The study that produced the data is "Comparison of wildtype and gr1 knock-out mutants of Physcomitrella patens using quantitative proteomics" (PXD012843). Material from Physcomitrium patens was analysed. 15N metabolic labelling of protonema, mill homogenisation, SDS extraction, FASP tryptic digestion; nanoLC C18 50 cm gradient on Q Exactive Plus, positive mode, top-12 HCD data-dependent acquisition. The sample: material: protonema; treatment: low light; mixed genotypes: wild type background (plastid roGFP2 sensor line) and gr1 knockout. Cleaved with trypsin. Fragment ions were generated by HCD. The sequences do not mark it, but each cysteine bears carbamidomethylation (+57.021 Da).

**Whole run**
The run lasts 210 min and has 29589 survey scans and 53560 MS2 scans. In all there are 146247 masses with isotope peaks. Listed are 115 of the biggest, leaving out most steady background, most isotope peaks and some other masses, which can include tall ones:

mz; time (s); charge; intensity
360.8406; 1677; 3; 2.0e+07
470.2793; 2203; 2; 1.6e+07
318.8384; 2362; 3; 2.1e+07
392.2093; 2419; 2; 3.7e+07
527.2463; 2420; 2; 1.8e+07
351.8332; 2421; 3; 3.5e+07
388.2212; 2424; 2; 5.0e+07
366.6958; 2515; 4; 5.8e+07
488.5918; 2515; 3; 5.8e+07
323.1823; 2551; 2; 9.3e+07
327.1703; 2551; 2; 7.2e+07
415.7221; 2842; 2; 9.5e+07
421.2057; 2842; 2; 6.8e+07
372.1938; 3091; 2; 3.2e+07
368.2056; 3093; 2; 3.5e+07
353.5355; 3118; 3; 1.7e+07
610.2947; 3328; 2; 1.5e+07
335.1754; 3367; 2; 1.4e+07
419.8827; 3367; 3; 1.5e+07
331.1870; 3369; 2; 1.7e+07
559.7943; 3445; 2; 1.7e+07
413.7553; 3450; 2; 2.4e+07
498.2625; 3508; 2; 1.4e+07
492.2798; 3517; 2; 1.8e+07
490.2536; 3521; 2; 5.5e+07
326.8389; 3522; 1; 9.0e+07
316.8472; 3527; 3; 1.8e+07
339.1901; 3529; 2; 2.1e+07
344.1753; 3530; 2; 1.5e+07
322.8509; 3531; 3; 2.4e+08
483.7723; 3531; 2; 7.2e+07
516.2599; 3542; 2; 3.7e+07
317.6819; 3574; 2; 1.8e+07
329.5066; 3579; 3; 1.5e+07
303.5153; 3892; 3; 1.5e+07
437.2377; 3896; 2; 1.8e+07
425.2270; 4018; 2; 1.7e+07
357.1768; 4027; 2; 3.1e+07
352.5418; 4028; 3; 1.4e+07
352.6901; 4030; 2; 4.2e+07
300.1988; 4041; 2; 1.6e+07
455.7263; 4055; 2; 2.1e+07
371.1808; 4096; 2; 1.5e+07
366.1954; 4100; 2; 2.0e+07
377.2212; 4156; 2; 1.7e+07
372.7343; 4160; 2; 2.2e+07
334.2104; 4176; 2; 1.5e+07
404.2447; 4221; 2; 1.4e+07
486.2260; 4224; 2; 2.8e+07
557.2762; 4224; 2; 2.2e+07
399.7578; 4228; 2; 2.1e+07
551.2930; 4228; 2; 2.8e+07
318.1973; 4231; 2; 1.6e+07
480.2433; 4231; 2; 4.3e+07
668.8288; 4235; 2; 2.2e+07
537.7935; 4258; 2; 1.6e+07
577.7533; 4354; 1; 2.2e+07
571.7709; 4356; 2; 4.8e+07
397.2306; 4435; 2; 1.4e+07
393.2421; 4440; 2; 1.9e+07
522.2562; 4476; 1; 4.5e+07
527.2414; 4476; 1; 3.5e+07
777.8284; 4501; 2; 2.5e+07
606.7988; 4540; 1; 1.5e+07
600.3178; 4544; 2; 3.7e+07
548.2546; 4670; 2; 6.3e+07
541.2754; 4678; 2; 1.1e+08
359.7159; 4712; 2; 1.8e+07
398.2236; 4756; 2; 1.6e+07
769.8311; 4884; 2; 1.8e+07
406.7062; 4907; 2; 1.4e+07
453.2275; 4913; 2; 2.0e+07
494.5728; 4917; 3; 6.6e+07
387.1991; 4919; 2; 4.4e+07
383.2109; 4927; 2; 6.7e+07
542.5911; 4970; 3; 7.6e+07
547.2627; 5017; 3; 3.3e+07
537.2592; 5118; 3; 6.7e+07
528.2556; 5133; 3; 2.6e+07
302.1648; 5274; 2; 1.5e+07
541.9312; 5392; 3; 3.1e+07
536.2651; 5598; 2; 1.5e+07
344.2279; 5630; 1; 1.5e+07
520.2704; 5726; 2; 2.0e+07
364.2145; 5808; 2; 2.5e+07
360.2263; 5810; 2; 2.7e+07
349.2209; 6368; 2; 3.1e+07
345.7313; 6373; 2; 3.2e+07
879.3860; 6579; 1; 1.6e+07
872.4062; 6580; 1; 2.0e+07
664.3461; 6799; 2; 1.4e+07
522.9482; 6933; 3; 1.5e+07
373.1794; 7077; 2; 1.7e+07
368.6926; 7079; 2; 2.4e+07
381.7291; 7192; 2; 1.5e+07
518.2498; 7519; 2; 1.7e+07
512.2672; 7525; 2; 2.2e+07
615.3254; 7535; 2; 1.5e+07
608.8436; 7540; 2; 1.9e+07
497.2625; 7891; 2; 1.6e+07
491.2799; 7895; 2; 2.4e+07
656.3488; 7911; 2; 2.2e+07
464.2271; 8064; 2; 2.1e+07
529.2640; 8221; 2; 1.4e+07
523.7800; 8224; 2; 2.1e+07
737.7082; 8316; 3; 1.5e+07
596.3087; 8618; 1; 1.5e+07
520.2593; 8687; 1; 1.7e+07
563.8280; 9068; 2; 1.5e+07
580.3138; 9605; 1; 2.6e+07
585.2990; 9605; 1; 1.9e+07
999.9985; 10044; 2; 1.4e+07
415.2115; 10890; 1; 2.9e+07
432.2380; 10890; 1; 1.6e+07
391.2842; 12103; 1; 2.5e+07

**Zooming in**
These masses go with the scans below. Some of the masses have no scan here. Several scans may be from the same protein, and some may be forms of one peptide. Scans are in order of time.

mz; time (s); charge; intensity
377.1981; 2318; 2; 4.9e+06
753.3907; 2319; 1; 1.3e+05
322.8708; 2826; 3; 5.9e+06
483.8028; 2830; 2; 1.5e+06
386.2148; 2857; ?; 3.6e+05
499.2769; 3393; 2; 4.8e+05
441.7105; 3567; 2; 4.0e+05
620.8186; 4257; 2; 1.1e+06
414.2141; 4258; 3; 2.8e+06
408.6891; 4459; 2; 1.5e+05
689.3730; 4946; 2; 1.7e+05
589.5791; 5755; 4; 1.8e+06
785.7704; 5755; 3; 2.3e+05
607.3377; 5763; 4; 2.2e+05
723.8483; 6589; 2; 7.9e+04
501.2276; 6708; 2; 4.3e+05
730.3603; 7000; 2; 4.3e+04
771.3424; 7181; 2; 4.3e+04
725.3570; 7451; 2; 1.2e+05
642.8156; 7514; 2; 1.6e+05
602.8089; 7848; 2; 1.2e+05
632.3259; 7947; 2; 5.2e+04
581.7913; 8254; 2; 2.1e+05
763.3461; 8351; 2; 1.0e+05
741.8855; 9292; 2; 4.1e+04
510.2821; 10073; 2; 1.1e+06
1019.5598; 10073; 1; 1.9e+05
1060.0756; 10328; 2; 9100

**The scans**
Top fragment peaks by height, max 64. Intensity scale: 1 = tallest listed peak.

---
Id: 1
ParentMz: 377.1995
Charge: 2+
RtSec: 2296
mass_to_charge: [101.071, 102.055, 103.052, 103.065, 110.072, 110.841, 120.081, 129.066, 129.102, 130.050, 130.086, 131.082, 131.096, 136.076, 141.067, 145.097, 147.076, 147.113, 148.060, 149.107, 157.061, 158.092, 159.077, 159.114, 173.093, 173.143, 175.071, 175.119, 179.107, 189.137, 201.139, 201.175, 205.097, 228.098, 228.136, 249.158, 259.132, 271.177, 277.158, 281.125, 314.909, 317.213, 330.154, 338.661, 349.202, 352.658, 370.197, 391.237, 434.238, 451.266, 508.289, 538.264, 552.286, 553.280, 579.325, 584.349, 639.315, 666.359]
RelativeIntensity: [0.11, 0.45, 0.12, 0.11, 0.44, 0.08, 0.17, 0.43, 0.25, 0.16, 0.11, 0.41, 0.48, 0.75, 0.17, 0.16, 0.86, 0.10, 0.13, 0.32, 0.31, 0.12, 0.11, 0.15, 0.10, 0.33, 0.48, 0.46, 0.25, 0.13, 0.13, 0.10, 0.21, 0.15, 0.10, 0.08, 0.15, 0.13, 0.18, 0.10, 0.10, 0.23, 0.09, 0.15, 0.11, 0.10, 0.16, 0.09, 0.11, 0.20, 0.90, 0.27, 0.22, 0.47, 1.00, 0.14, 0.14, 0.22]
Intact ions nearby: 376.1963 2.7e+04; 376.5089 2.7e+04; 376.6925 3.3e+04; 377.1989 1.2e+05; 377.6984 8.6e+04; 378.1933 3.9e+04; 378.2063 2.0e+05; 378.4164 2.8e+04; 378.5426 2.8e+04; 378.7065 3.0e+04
ID: SSAGYLR [0.98]
Protein: Uncharacterized protein (LOC112282949, A9S1E8)
Peak assignments:
579.325: y5
508.289: y4
147.076: a2
136.076: Y immonium
175.071: b2
175.119: y1
157.061: b2-H2O
666.359: y6
451.266: y3
228.098: b3-H2O
271.177: y2-NH3
158.092: y1-NH3
434.238: y3-NH3

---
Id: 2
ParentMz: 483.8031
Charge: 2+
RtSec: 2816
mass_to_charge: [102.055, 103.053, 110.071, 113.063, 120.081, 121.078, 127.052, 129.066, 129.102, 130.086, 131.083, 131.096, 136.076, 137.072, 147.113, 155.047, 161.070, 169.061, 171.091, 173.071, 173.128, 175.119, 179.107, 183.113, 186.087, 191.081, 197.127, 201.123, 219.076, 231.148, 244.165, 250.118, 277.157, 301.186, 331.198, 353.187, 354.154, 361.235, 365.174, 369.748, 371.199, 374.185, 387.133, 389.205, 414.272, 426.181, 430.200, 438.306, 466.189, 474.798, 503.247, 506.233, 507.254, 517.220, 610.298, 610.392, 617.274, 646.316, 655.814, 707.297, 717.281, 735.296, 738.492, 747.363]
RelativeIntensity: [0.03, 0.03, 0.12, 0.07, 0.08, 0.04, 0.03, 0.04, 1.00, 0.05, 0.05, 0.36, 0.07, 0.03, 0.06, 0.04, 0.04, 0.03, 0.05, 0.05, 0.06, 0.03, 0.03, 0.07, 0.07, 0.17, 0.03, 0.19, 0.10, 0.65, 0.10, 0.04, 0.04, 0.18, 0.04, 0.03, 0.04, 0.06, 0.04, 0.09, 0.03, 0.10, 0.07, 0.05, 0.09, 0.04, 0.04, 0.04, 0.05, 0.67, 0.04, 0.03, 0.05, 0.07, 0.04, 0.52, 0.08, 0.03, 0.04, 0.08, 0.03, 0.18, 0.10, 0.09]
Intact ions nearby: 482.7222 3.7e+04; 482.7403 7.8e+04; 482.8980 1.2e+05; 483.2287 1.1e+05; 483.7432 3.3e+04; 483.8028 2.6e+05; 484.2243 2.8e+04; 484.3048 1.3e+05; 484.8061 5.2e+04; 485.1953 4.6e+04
ID: EVKPVIGPK [0.85]
Protein: a variant or close relative of Uncharacterized protein (LOC112273668, A0A2K1ITG5)
Peak assignments:
129.102: y1-H2O
474.798: p-H2O²⁺
610.392: y6
201.123: a2
301.186: y3
738.492: y7
244.165: y2
369.748: y7²⁺
414.272: y4
361.235: y7-NH3²⁺
147.113: y1
130.086: y1-NH3
438.306: int. KPVI
102.055: a1

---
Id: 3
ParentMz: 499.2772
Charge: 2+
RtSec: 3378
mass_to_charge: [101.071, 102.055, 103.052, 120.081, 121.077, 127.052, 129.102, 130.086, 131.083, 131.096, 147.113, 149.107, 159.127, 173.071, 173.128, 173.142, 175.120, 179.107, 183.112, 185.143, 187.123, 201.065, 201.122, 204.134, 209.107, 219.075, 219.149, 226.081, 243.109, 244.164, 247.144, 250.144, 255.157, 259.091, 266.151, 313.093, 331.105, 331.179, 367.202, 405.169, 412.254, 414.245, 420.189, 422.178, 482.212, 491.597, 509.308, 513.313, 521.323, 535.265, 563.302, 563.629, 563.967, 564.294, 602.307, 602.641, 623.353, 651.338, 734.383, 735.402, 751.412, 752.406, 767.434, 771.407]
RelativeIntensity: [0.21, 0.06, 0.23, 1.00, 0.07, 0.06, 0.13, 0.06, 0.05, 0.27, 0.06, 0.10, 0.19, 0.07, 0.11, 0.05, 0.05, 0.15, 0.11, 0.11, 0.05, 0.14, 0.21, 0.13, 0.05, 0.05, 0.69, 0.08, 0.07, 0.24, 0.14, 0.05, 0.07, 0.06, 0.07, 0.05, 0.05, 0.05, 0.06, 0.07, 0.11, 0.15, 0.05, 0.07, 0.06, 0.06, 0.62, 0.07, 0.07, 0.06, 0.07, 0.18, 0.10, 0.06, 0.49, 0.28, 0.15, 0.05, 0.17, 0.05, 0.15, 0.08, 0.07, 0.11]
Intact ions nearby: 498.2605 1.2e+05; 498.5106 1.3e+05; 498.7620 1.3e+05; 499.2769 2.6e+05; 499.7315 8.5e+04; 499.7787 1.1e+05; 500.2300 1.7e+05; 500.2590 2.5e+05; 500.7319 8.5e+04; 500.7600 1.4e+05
ID: FVQNPPAPK [0.99]
Protein: Malate dehydrogenase (LOC112288564, A9S0Q4)
Peak assignments:
120.081: F immonium
219.149: a2
509.308: y5
244.164: y2
101.071: Q immonium
734.383: y7-NH3
623.353: y6
751.412: y7
247.144: b2
129.102: y1-H2O
412.254: y4
255.157: y5²⁺
266.151: int. PPA
147.113: y1
130.086: y1-NH3

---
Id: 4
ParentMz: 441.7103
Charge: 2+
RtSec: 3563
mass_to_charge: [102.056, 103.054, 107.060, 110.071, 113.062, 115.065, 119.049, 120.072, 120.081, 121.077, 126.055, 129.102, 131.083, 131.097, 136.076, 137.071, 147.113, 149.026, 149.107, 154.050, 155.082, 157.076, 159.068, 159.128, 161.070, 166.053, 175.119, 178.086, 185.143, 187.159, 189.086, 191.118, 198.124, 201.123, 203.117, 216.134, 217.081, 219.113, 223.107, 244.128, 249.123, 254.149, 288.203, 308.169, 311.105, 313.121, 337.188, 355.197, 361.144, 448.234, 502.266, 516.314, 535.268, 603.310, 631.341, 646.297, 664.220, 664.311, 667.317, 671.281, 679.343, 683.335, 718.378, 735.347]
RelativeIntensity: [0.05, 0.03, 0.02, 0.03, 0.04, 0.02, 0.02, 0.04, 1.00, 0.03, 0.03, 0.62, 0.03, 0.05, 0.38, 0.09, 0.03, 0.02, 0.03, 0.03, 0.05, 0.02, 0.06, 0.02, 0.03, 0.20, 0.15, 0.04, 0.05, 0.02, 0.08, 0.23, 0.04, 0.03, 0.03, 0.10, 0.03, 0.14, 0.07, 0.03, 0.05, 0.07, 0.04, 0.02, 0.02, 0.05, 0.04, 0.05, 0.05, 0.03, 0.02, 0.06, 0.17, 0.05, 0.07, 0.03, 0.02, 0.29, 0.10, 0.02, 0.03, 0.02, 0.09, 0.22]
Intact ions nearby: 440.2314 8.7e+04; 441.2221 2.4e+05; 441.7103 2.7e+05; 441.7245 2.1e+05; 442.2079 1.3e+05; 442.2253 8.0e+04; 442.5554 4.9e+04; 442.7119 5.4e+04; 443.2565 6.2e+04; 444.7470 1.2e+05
ID: FAESCLR [0.99]
Protein: Malate dehydrogenase (LOC112288564, A9S0Q4)
Peak assignments:
120.081: F immonium
664.311: y5
191.118: a2
735.347: y6
535.268: y4
175.119: y1
219.113: b2
189.086: int. ES-CO
102.056: E immonium
288.203: y2
217.081: int. ES
646.297: y5-H2O
448.234: y3

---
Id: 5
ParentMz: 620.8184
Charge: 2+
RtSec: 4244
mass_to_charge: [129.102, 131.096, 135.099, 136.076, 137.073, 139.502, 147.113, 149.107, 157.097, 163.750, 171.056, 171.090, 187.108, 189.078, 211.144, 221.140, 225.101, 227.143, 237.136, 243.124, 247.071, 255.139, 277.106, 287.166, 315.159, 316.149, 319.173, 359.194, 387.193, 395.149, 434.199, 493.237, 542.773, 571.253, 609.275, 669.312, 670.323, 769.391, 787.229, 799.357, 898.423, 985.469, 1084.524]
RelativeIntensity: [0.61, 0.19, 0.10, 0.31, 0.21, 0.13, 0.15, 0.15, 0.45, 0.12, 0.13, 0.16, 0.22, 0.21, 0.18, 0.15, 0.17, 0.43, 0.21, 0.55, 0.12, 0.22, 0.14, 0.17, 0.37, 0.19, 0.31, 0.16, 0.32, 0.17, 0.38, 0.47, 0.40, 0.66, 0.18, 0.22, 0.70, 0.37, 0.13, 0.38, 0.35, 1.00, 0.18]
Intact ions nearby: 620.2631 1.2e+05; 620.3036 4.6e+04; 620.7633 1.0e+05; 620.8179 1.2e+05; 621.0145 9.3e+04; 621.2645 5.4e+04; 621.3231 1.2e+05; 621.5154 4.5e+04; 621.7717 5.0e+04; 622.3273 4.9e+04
ID: GVVSEVVHDSGR [0.99]
Protein: Ribosomal protein L2 C-terminal domain-containing protein (LOC112281687, A0A7I4AR25)
Peak assignments:
985.469: y9
670.323: y6
571.253: y5
129.102: a2
493.237: y9²⁺
157.097: b2
542.773: y10²⁺
434.199: y4
769.391: y7
898.423: y8
319.173: y3
187.108: int. VS
237.136: int. VH
316.149: int. VSE
1084.524: y10

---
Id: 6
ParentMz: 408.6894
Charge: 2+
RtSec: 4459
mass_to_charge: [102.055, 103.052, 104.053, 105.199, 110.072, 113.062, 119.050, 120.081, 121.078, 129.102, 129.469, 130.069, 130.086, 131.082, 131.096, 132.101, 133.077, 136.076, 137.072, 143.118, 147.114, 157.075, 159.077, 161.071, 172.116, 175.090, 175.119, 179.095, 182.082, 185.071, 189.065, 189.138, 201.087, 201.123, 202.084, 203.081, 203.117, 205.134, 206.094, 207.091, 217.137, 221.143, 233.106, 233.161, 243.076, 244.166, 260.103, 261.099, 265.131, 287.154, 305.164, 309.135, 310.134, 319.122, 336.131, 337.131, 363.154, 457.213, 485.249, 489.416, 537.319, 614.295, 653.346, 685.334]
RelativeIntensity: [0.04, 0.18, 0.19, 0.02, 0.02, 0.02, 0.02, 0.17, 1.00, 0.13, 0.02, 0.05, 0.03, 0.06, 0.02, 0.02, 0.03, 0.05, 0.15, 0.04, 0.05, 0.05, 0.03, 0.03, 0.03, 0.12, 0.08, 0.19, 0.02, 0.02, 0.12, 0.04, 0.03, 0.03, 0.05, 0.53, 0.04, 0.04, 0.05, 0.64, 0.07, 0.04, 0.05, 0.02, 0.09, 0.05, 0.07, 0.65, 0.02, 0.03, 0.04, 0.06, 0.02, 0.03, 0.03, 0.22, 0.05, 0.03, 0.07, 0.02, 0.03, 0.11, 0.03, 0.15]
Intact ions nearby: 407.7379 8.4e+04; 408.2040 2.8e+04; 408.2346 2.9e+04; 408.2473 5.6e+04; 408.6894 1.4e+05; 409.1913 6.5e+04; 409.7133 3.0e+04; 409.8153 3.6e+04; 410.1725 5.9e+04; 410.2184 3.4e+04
ID: MAESHNK [0.60]
Protein: Uncharacterized protein (PHYPA_024731, A0A2K1IU37), if the peptide is right
Peak assignments:
203.081: b2
104.053: M immonium
685.334: y6
129.102: y1-H2O
175.090: a2
614.295: y5
485.249: y4
147.114: y1
102.055: E immonium
130.086: y1-NH3
185.071: b2-H2O
110.072: H immonium

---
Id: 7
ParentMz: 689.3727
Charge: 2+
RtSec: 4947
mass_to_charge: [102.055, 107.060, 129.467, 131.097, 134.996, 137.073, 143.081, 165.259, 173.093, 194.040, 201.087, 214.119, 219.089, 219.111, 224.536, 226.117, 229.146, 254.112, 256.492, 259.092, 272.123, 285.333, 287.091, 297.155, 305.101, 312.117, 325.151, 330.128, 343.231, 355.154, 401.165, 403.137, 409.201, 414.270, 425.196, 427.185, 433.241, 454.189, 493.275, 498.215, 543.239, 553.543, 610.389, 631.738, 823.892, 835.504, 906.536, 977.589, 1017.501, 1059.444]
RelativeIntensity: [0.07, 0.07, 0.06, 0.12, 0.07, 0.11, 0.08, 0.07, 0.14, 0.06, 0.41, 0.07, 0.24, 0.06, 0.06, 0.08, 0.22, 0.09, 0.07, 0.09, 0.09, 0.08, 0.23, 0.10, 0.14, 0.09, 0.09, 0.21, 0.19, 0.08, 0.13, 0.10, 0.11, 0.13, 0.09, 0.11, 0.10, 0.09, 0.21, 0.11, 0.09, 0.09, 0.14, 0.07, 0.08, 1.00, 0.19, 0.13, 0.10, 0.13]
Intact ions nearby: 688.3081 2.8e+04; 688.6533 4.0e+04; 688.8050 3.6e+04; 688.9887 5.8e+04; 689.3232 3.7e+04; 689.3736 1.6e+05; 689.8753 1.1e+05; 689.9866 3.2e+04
ID: AEEAAAPGAPVAPVK [0.99]
Protein: Uncharacterized protein (LOC112273668, A0A2K1ITG5)
Peak assignments:
835.504: y9
201.087: b2
330.128: b3
493.275: int. PGAPVA
343.231: y3
906.536: y10
610.389: y6
173.093: a2
401.165: b4
414.270: y4
297.155: int. AAPG
1017.501: b12-H2O
272.123: int. EAA
454.189: b5-H2O
259.092: int. EE
543.239: b6
254.112: int. EAA-H2O
312.117: b3-H2O
226.117: int. APG
143.081: int. AA
102.055: E immonium
214.119: int. AAA

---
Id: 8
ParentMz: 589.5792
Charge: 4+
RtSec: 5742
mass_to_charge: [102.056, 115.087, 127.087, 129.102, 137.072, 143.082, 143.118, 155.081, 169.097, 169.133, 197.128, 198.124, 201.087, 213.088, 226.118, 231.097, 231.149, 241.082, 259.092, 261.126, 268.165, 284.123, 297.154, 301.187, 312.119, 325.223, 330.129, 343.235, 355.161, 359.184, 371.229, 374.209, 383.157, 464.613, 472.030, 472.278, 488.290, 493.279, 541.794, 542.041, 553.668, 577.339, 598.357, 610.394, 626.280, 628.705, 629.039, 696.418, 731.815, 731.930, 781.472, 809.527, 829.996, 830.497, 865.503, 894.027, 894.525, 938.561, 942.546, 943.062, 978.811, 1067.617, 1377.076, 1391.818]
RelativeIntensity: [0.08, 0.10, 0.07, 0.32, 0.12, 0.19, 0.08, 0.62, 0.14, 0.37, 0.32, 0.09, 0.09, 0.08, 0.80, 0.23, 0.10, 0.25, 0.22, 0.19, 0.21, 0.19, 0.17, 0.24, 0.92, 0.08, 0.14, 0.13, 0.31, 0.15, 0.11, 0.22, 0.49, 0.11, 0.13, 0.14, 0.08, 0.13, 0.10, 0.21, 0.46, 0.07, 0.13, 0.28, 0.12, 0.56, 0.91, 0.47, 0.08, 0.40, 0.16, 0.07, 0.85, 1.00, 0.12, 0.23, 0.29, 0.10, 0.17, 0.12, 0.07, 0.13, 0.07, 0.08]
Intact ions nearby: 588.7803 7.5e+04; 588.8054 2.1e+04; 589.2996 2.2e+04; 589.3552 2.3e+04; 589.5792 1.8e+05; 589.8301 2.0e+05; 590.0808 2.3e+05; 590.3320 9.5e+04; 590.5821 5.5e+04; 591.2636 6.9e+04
ID: EEAAAPGAPVAPVKEEAKPVIGPK [0.99]
Protein: Uncharacterized protein (LOC112273668, A0A2K1ITG5)
Peak assignments:
830.497: y16²⁺ iso1
312.119: b3-H2O
629.039: y19³⁺ iso1
829.996: y16²⁺
226.118: int. APG
155.081: int. PG
628.705: y19³⁺
383.157: b4-H2O
696.418: y13²⁺
553.668: y16³⁺
731.930: y14²⁺
169.133: int. PV-CO
129.102: y1-H2O
197.128: int. PV
894.525: y18²⁺ iso1
610.394: y6
241.082: b2-H2O
301.187: y3
231.097: a2
894.027: y18²⁺
259.092: b2
268.165: int. APV
143.082: int. AA
942.546: y19²⁺
297.154: int. AAPG
781.472: y15²⁺
169.097: int. AP
330.129: b3
493.279: int. PGAPVA
598.357: y11²⁺
1067.617: y10
865.503: y17²⁺
626.280: b7
464.613: y13³⁺
115.087: int. AA-CO
938.561: y9
201.087: int. EA
1391.818: y13
325.223: int. PVK
488.290: y14³⁺
102.056: a1
127.087: int. PG-CO
809.527: y8
577.339: y17³⁺

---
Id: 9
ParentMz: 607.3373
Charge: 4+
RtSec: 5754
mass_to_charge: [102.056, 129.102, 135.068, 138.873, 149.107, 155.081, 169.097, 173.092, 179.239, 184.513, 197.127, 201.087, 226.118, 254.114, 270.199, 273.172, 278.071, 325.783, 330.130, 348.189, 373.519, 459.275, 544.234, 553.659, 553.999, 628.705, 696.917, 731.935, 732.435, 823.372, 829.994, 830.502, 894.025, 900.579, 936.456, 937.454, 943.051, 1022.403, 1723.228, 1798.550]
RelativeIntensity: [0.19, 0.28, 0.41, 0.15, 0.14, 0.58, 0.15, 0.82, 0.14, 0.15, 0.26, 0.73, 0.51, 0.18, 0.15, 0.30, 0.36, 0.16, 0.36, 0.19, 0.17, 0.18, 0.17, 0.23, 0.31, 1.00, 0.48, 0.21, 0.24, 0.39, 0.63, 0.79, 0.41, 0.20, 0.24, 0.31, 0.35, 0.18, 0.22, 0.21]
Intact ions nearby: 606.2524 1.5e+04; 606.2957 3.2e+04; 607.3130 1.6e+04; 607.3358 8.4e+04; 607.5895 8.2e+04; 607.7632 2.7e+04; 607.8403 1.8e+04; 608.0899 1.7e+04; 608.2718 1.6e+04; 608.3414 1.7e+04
Against scan 8, the neutral mass is about 71.03 Da heavier. The peaks in common include scan 8's y14²⁺, y16²⁺, y18²⁺ and y19³⁺. Shifted by that mass: scan 8's b2 to 330.130 (b3 here).
ID: AEEAAAPGAPVAPVKEEAKPVIGPK [0.90]
Protein: Uncharacterized protein (LOC112273668, A0A2K1ITG5)
Peak assignments:
628.705: y19³⁺
173.092: a2
830.502: y16²⁺ iso1
201.087: b2
829.994: y16²⁺
226.118: int. APG
894.025: y18²⁺
330.130: b3
129.102: y1-H2O
732.435: y14²⁺ iso1
731.935: y14²⁺
102.056: E immonium

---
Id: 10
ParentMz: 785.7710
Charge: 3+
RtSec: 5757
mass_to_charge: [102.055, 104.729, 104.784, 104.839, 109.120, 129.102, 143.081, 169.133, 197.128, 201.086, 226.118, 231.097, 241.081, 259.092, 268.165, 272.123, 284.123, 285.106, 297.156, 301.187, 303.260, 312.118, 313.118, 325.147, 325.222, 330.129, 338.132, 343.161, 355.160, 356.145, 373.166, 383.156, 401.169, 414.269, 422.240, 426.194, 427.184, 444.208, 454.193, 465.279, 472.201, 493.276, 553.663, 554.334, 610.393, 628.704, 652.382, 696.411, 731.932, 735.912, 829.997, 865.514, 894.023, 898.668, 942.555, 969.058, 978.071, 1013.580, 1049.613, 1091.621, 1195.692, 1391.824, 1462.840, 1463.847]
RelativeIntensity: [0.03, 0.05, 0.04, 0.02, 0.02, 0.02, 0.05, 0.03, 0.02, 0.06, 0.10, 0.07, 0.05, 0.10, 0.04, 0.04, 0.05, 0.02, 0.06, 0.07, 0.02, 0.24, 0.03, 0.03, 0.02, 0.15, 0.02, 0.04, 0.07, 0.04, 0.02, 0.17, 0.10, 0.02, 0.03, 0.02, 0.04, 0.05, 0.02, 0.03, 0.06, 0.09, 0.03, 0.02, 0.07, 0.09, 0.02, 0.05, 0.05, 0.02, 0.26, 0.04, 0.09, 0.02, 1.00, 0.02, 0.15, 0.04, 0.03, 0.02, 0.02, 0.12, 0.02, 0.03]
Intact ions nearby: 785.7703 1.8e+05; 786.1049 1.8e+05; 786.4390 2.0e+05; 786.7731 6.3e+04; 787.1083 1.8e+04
The same neutral mass as scan 8, in a different charge state and at about the same time. Recurring here: that scan's y6, y13, y13²⁺, y14²⁺, y16²⁺, y17²⁺, y18²⁺ and y19²⁺.
ID: EEAAAPGAPVAPVKEEAKPVIGPK [0.99]
Protein: Uncharacterized protein (LOC112273668, A0A2K1ITG5)
Peak assignments:
942.555: y19²⁺
829.997: y16²⁺
312.118: b3-H2O
383.156: b4-H2O
978.071: y20²⁺
330.129: b3
1391.824: y13
259.092: b2
401.169: b4
226.118: int. APG
493.276: int. PGAPVA
894.023: y18²⁺
231.097: a2
610.393: y6
301.187: y3
297.156: int. AAPG
201.086: int. EA
472.201: b5
241.081: b2-H2O
143.081: int. AA
696.411: y13²⁺
444.208: a5
731.932: y14²⁺
272.123: int. EAA
343.161: int. EAAA
1013.580: y21²⁺
268.165: int. APV
865.514: y17²⁺
1049.613: y10-H2O
422.240: int. PGAPV
1463.847: y14 iso1
169.133: int. PV-CO
102.055: a1
454.193: b5-H2O
129.102: y1-H2O
325.222: int. PVK
197.128: int. PV
1462.840: y14
1195.692: y11
414.269: y4
969.058: y20-H2O²⁺

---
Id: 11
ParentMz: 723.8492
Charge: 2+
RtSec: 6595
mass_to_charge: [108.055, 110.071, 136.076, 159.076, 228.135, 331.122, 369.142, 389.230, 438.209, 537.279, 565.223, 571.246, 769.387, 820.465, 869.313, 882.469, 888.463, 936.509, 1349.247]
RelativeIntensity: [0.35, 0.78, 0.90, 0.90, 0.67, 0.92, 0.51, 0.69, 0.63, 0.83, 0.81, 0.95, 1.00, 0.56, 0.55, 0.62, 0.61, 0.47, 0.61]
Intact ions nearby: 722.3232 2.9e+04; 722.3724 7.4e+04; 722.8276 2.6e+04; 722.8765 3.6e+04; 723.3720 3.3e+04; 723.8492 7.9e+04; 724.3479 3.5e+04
ID: ASGDYAIVVSHNVD [0.90]
Protein: Ribosomal protein L2 C-terminal domain-containing protein (LOC112281687, A0A7I4AR25)
Peak assignments:
769.387: y7
571.246: y5
331.122: b4
136.076: Y immonium
159.076: b2
565.223: b6
110.071: H immonium
438.209: int. VSHN
882.469: y8

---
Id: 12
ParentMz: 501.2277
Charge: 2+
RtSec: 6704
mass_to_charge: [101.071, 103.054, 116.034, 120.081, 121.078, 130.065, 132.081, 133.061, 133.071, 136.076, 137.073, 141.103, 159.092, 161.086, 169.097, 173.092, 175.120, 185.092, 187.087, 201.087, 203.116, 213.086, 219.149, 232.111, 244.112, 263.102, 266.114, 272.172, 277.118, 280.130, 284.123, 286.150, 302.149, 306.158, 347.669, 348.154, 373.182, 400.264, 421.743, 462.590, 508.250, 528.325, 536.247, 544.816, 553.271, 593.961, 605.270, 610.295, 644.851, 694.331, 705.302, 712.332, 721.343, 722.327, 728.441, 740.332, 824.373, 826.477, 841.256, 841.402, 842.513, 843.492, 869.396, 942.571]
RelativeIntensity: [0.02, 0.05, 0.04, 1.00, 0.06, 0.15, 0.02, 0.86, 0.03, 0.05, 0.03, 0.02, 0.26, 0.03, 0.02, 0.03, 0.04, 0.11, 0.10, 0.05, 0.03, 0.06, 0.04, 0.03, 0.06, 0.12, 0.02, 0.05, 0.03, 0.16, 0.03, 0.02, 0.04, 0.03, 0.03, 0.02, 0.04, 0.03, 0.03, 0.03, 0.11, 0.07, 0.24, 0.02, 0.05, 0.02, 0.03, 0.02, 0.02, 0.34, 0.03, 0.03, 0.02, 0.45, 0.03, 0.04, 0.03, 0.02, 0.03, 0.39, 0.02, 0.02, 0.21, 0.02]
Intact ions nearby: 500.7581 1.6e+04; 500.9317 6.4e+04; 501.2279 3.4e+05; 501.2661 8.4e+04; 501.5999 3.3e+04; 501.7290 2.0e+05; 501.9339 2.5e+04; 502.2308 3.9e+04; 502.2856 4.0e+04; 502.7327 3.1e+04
ID: RESYWFN [0.95]
Protein: Uncharacterized protein (LOC112273668, A0A2K1ITG5)
Peak assignments:
120.081: F immonium
133.061: y1
722.327: b5
841.402: a6
694.331: a5
159.092: W immonium
536.247: b4
869.396: b6
280.130: y2
263.102: y2-NH3
508.250: a4
136.076: Y immonium
373.182: b3
116.034: y1-NH3
705.302: b5-NH3
286.150: b2

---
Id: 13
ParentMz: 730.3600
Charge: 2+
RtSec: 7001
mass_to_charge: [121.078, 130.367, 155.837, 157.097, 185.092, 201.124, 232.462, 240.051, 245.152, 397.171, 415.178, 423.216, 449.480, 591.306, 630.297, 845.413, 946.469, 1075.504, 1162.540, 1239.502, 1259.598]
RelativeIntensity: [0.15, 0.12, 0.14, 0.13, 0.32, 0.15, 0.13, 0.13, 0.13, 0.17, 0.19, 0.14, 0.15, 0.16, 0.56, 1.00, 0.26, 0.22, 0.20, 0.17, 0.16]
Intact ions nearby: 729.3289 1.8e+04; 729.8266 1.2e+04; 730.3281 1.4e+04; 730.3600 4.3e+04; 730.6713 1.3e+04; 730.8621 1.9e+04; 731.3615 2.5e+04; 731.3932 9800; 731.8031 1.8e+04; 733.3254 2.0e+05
ID: LSPSETPEMLAER [0.90]
Protein: indole-3-glycerol-phosphate synthase (LOC112273628, A9TA68)
Peak assignments:
845.413: y7
630.297: y11²⁺
185.092: int. SP
946.469: y8
1075.504: y9
1162.540: y10
1259.598: y11
201.124: b2
423.216: y7²⁺
157.097: int. SP-CO

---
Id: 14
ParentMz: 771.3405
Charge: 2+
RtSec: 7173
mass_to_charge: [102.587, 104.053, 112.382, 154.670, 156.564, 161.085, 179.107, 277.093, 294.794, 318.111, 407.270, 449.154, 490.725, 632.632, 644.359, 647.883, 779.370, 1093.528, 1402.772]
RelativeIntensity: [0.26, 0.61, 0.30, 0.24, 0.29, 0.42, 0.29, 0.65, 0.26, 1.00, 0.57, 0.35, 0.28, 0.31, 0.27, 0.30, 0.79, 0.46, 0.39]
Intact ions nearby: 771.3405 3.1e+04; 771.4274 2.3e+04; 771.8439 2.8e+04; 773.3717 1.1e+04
ID: DAMMASGVASEVM[+15.9949]AR [0.60]
Protein: FAS1 domain-containing protein (LOC112278159, A0A2K1IBX3), if the peptide is right
Peak assignments:
318.111: b3
779.370: y7
104.053: M immonium
1093.528: y11
449.154: b4

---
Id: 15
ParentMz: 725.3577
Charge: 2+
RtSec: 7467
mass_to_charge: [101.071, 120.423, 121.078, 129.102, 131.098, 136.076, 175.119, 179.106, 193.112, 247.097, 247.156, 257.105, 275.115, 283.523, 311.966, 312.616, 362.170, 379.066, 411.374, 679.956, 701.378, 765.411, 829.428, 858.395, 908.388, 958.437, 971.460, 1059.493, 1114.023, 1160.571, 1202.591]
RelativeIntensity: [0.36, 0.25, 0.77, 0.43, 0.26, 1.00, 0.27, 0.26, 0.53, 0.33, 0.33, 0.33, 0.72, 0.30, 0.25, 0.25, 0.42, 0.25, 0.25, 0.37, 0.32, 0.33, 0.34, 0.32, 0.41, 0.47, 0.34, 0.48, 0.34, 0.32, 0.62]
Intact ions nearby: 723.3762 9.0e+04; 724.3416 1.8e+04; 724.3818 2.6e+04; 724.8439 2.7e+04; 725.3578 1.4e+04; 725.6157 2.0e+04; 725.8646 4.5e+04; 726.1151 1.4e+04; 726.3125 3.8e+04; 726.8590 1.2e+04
ID: no confident match

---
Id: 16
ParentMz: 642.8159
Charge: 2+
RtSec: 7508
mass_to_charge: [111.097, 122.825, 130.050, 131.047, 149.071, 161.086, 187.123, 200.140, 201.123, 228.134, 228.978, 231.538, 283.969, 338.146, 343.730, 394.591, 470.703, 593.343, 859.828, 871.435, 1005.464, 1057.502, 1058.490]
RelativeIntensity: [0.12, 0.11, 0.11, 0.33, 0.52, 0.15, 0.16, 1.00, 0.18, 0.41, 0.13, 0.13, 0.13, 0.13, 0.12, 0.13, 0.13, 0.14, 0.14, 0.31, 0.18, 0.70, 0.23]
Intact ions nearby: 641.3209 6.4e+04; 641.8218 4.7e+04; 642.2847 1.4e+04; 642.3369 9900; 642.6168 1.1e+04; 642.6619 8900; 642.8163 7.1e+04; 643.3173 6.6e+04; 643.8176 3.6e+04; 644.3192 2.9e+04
ID: NLGEYDTVAFR [0.90]
Protein: NADH dehydrogenase [ubiquinone] 1 alpha subcomplex subunit 11 (LOC112283319, A0A2K1KF23)
Peak assignments:
200.140: a2
1057.502: y9
228.134: b2
871.435: y7
201.123: int. TV
593.343: y5

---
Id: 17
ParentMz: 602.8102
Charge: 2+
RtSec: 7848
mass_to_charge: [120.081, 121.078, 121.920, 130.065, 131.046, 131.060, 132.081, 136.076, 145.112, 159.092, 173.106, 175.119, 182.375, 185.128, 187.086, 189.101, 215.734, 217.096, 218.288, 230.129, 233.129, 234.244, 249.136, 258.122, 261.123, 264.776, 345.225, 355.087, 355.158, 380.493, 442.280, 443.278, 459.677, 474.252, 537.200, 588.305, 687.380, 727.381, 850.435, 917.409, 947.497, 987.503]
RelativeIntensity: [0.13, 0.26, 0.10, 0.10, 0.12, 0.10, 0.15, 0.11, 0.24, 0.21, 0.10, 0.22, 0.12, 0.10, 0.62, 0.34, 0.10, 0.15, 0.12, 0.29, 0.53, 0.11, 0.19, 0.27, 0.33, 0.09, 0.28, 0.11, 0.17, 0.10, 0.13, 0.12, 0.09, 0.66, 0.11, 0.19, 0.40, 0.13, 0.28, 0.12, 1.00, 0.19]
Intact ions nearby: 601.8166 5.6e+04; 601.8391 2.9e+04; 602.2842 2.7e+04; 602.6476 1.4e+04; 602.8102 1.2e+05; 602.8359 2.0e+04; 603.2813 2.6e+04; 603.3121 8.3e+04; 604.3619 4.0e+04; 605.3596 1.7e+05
ID: AWPYVQN[+0.9840]GLR [0.95]
Protein: Uncharacterized protein (LOC112282949, A9S1E8)
Peak assignments:
947.497: y8
474.252: y8²⁺
233.129: int. PY-CO
687.380: y6
261.123: int. PY
230.129: a2
850.435: y7
345.225: y3
258.122: b2
175.119: y1
159.092: W immonium
588.305: y5
917.409: b8
136.076: Y immonium

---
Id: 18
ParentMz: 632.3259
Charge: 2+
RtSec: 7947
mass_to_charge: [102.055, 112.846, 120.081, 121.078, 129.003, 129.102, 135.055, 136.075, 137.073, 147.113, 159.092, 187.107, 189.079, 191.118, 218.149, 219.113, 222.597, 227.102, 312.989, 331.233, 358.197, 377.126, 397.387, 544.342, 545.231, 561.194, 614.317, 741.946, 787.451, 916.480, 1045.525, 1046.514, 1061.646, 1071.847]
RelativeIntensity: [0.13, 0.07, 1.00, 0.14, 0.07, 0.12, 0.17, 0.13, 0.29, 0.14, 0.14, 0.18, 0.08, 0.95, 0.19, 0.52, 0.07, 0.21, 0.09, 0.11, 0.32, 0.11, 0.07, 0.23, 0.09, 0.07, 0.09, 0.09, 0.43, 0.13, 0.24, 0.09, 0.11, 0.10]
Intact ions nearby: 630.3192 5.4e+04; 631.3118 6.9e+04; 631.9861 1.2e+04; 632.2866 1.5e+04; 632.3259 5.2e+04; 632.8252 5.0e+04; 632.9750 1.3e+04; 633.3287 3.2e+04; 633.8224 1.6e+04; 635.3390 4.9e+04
ID: AFEEGWGGVIAK [0.99]
Protein: dihydropyrimidine dehydrogenase (NADP(+)) (LOC112275905, A0A2K1IJ87)
Peak assignments:
120.081: F immonium
191.118: a2
219.113: b2
787.451: y8
1045.525: y10
544.342: y6
218.149: y2
147.113: y1
159.092: W immonium
102.055: E immonium
916.480: y9
129.102: y1-H2O
331.233: y3

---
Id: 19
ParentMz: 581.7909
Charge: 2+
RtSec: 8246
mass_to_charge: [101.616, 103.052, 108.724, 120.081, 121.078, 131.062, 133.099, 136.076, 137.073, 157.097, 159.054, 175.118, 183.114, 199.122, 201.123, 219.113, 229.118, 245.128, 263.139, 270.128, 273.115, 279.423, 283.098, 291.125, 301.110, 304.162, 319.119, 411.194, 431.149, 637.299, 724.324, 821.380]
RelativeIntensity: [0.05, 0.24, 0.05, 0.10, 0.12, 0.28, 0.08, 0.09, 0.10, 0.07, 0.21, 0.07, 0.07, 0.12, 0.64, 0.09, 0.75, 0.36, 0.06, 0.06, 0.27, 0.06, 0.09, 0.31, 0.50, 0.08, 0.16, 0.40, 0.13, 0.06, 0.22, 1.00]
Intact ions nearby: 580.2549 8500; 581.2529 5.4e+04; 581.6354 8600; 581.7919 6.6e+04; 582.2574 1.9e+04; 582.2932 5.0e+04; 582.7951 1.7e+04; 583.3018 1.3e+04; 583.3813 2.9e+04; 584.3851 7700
ID: DLLPSGFEER [0.99]
Protein: Glycosyltransferase (LOC112291519, A0A2K1JHW0)
Peak assignments:
821.380: y7
229.118: b2
201.123: a2
411.194: y7²⁺
724.324: y6
120.081: F immonium
304.162: y2
175.118: y1
637.299: y5

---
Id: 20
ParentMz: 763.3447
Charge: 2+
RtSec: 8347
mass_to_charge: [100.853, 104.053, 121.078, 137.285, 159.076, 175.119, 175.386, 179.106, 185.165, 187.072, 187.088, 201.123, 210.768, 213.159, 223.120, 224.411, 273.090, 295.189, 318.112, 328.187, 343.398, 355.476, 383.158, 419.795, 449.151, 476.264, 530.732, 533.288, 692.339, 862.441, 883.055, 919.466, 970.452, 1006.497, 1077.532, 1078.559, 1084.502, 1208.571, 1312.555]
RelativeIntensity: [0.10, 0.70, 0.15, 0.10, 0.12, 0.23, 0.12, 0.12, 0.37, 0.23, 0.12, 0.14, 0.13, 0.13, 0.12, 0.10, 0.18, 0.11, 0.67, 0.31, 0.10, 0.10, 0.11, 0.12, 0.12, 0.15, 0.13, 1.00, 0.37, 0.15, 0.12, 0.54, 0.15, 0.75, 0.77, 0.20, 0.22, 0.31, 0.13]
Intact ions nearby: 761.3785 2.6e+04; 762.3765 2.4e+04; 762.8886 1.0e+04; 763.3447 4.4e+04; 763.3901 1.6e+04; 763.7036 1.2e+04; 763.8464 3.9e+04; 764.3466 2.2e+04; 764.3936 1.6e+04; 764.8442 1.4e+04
ID: DAMMASGVASEVMAR [0.99]
Protein: FAS1 domain-containing protein (LOC112278159, A0A2K1IBX3)
Peak assignments:
1077.532: y11
1006.497: y10
104.053: M immonium
318.112: b3
919.466: y9
692.339: y6
1208.571: y12
187.072: b2
175.119: y1
476.264: y4
862.441: y8
449.151: b4
159.076: a2

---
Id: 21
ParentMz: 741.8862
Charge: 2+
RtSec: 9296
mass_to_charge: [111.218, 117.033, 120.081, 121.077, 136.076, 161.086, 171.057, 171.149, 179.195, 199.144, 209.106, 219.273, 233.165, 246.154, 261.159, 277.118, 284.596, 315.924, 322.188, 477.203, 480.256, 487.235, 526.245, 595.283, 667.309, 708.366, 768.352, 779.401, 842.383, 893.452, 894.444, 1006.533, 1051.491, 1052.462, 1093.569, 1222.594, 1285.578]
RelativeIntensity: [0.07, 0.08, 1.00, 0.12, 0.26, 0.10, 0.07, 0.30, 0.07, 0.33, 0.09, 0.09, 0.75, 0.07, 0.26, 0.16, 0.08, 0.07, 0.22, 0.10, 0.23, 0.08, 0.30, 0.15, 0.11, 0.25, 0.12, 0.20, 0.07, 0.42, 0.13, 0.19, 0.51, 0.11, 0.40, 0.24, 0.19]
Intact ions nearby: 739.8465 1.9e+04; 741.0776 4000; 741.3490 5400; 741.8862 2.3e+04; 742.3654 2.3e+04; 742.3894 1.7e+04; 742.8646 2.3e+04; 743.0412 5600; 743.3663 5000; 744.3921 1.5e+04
ID: LFESLNALDYAAR [0.99]
Protein: Uncharacterized protein (LOC112282949, A9S1E8)
Peak assignments:
120.081: F immonium
233.165: a2
893.452: y8
1093.569: y10
136.076: Y immonium
261.159: b2
708.366: y6
1222.594: y11
480.256: y4
779.401: y7
1006.533: y9
277.118: int. FE
595.283: y5
246.154: y2

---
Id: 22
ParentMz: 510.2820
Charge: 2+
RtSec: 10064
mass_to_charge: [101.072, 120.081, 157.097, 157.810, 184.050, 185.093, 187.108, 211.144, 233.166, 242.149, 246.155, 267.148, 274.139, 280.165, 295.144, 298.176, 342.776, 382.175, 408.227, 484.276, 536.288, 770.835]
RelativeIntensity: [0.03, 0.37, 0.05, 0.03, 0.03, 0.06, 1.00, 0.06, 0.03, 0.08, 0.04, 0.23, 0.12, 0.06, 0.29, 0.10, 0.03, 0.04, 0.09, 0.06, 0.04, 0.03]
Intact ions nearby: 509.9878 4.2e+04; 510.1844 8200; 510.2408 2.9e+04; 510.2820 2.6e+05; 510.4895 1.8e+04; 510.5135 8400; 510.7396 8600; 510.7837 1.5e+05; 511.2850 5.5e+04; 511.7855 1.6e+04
ID: FFIQPLSPA [0.99]
Protein: Uncharacterized protein (LOC112282949, A9S1E8)
Peak assignments:
187.108: y2
120.081: F immonium
295.144: b2
267.148: a2
274.139: y3
298.176: int. PLS
408.227: b3
242.149: int. IQ
211.144: int. PL
280.165: int. PLS-H2O
484.276: y5
185.093: int. SP
157.097: int. SP-CO
536.288: b4
101.072: Q immonium

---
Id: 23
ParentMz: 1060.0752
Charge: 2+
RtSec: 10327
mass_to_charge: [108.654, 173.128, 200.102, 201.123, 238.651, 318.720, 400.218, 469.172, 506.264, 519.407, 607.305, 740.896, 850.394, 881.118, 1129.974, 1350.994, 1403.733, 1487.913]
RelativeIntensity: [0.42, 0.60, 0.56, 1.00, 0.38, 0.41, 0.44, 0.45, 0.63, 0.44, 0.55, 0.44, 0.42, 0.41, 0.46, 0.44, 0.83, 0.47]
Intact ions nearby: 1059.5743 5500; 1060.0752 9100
ID: SIAQITTPDGSTILITPFDK at M+1 [0.90]
Protein: Ribosome-recycling factor, chloroplastic (LOC112294982, A9T8Y4)
Peak assignments:
201.123: b2
1403.733: y13
506.264: y4
173.128: a2
200.102: int. AQ
607.305: y5
400.218: b4

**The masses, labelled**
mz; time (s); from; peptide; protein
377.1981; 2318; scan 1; SSAGYLR; Uncharacterized protein (A9S1E8)
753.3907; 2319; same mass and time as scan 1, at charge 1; SSAGYLR; Uncharacterized protein (A9S1E8)
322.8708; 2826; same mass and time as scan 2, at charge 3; EVKPVIGPK; a variant or close relative of Uncharacterized protein (A0A2K1ITG5)
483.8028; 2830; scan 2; EVKPVIGPK; a variant or close relative of Uncharacterized protein (A0A2K1ITG5)
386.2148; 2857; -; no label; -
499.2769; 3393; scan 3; FVQNPPAPK; Malate dehydrogenase (A9S0Q4)
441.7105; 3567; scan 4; FAESCLR; Malate dehydrogenase (A9S0Q4)
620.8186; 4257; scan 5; GVVSEVVHDSGR; Ribosomal protein L2 C-terminal domain-containing protein (A0A7I4AR25)
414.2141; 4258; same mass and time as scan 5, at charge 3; GVVSEVVHDSGR; Ribosomal protein L2 C-terminal domain-containing protein (A0A7I4AR25)
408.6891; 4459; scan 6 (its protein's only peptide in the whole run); MAESHNK (uncertain); Uncharacterized protein (A0A2K1IU37), if the peptide is right (rests on one peptide)
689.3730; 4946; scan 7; AEEAAAPGAPVAPVK; Uncharacterized protein (A0A2K1ITG5)
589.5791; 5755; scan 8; EEAAAPGAPVAPVKEEAKPVIGPK; Uncharacterized protein (A0A2K1ITG5)
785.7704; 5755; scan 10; EEAAAPGAPVAPVKEEAKPVIGPK; Uncharacterized protein (A0A2K1ITG5)
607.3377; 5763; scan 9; AEEAAAPGAPVAPVKEEAKPVIGPK; Uncharacterized protein (A0A2K1ITG5)
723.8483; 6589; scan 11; ASGDYAIVVSHNVD; Ribosomal protein L2 C-terminal domain-containing protein (A0A7I4AR25)
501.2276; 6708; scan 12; RESYWFN; Uncharacterized protein (A0A2K1ITG5)
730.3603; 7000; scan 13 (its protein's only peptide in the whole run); LSPSETPEMLAER; indole-3-glycerol-phosphate synthase (A9TA68) (rests on one peptide)
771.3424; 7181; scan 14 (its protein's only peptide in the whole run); DAMMASGVASEVM[+15.9949]AR (uncertain); FAS1 domain-containing protein (A0A2K1IBX3), if the peptide is right (rests on one peptide)
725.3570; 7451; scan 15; no label; -
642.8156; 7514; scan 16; NLGEYDTVAFR; NADH dehydrogenase [ubiquinone] 1 alpha subcomplex subunit 11 (A0A2K1KF23)
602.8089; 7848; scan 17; AWPYVQN[+0.9840]GLR; Uncharacterized protein (A9S1E8)
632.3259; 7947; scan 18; AFEEGWGGVIAK; dihydropyrimidine dehydrogenase (NADP(+)) (A0A2K1IJ87)
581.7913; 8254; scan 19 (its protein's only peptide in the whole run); DLLPSGFEER; Glycosyltransferase (A0A2K1JHW0) (rests on one peptide)
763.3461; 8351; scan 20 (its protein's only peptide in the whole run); DAMMASGVASEVMAR; FAS1 domain-containing protein (A0A2K1IBX3) (rests on one peptide)
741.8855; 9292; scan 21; LFESLNALDYAAR; Uncharacterized protein (A9S1E8)
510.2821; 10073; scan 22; FFIQPLSPA; Uncharacterized protein (A9S1E8)
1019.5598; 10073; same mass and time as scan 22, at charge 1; FFIQPLSPA; Uncharacterized protein (A9S1E8)
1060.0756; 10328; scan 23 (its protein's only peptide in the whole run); SIAQITTPDGSTILITPFDK at M+1; Ribosome-recycling factor, chloroplastic (A9T8Y4) (rests on one peptide)

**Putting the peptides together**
- Scans 1, 17, 21 and 22: 4 peptides of Uncharacterized protein (LOC112282949, A9S1E8). These scans cover residues 121-129, 153-169 and 194-206 of its 232 residues.
- Scans 2, 7, 8, 9, 10 and 12: 5 peptides of Uncharacterized protein (LOC112273668, A0A2K1ITG5) or of its close relatives.
- Scans 3 and 4: 2 peptides of Malate dehydrogenase (LOC112288564, A9S0Q4). These scans cover residues 277-283 and 352-360 of its 361 residues.
- Scans 5 and 11: 2 peptides of Ribosomal protein L2 C-terminal domain-containing protein (LOC112281687, A0A7I4AR25). These scans cover residues 43-54 and 129-142 of its 268 residues.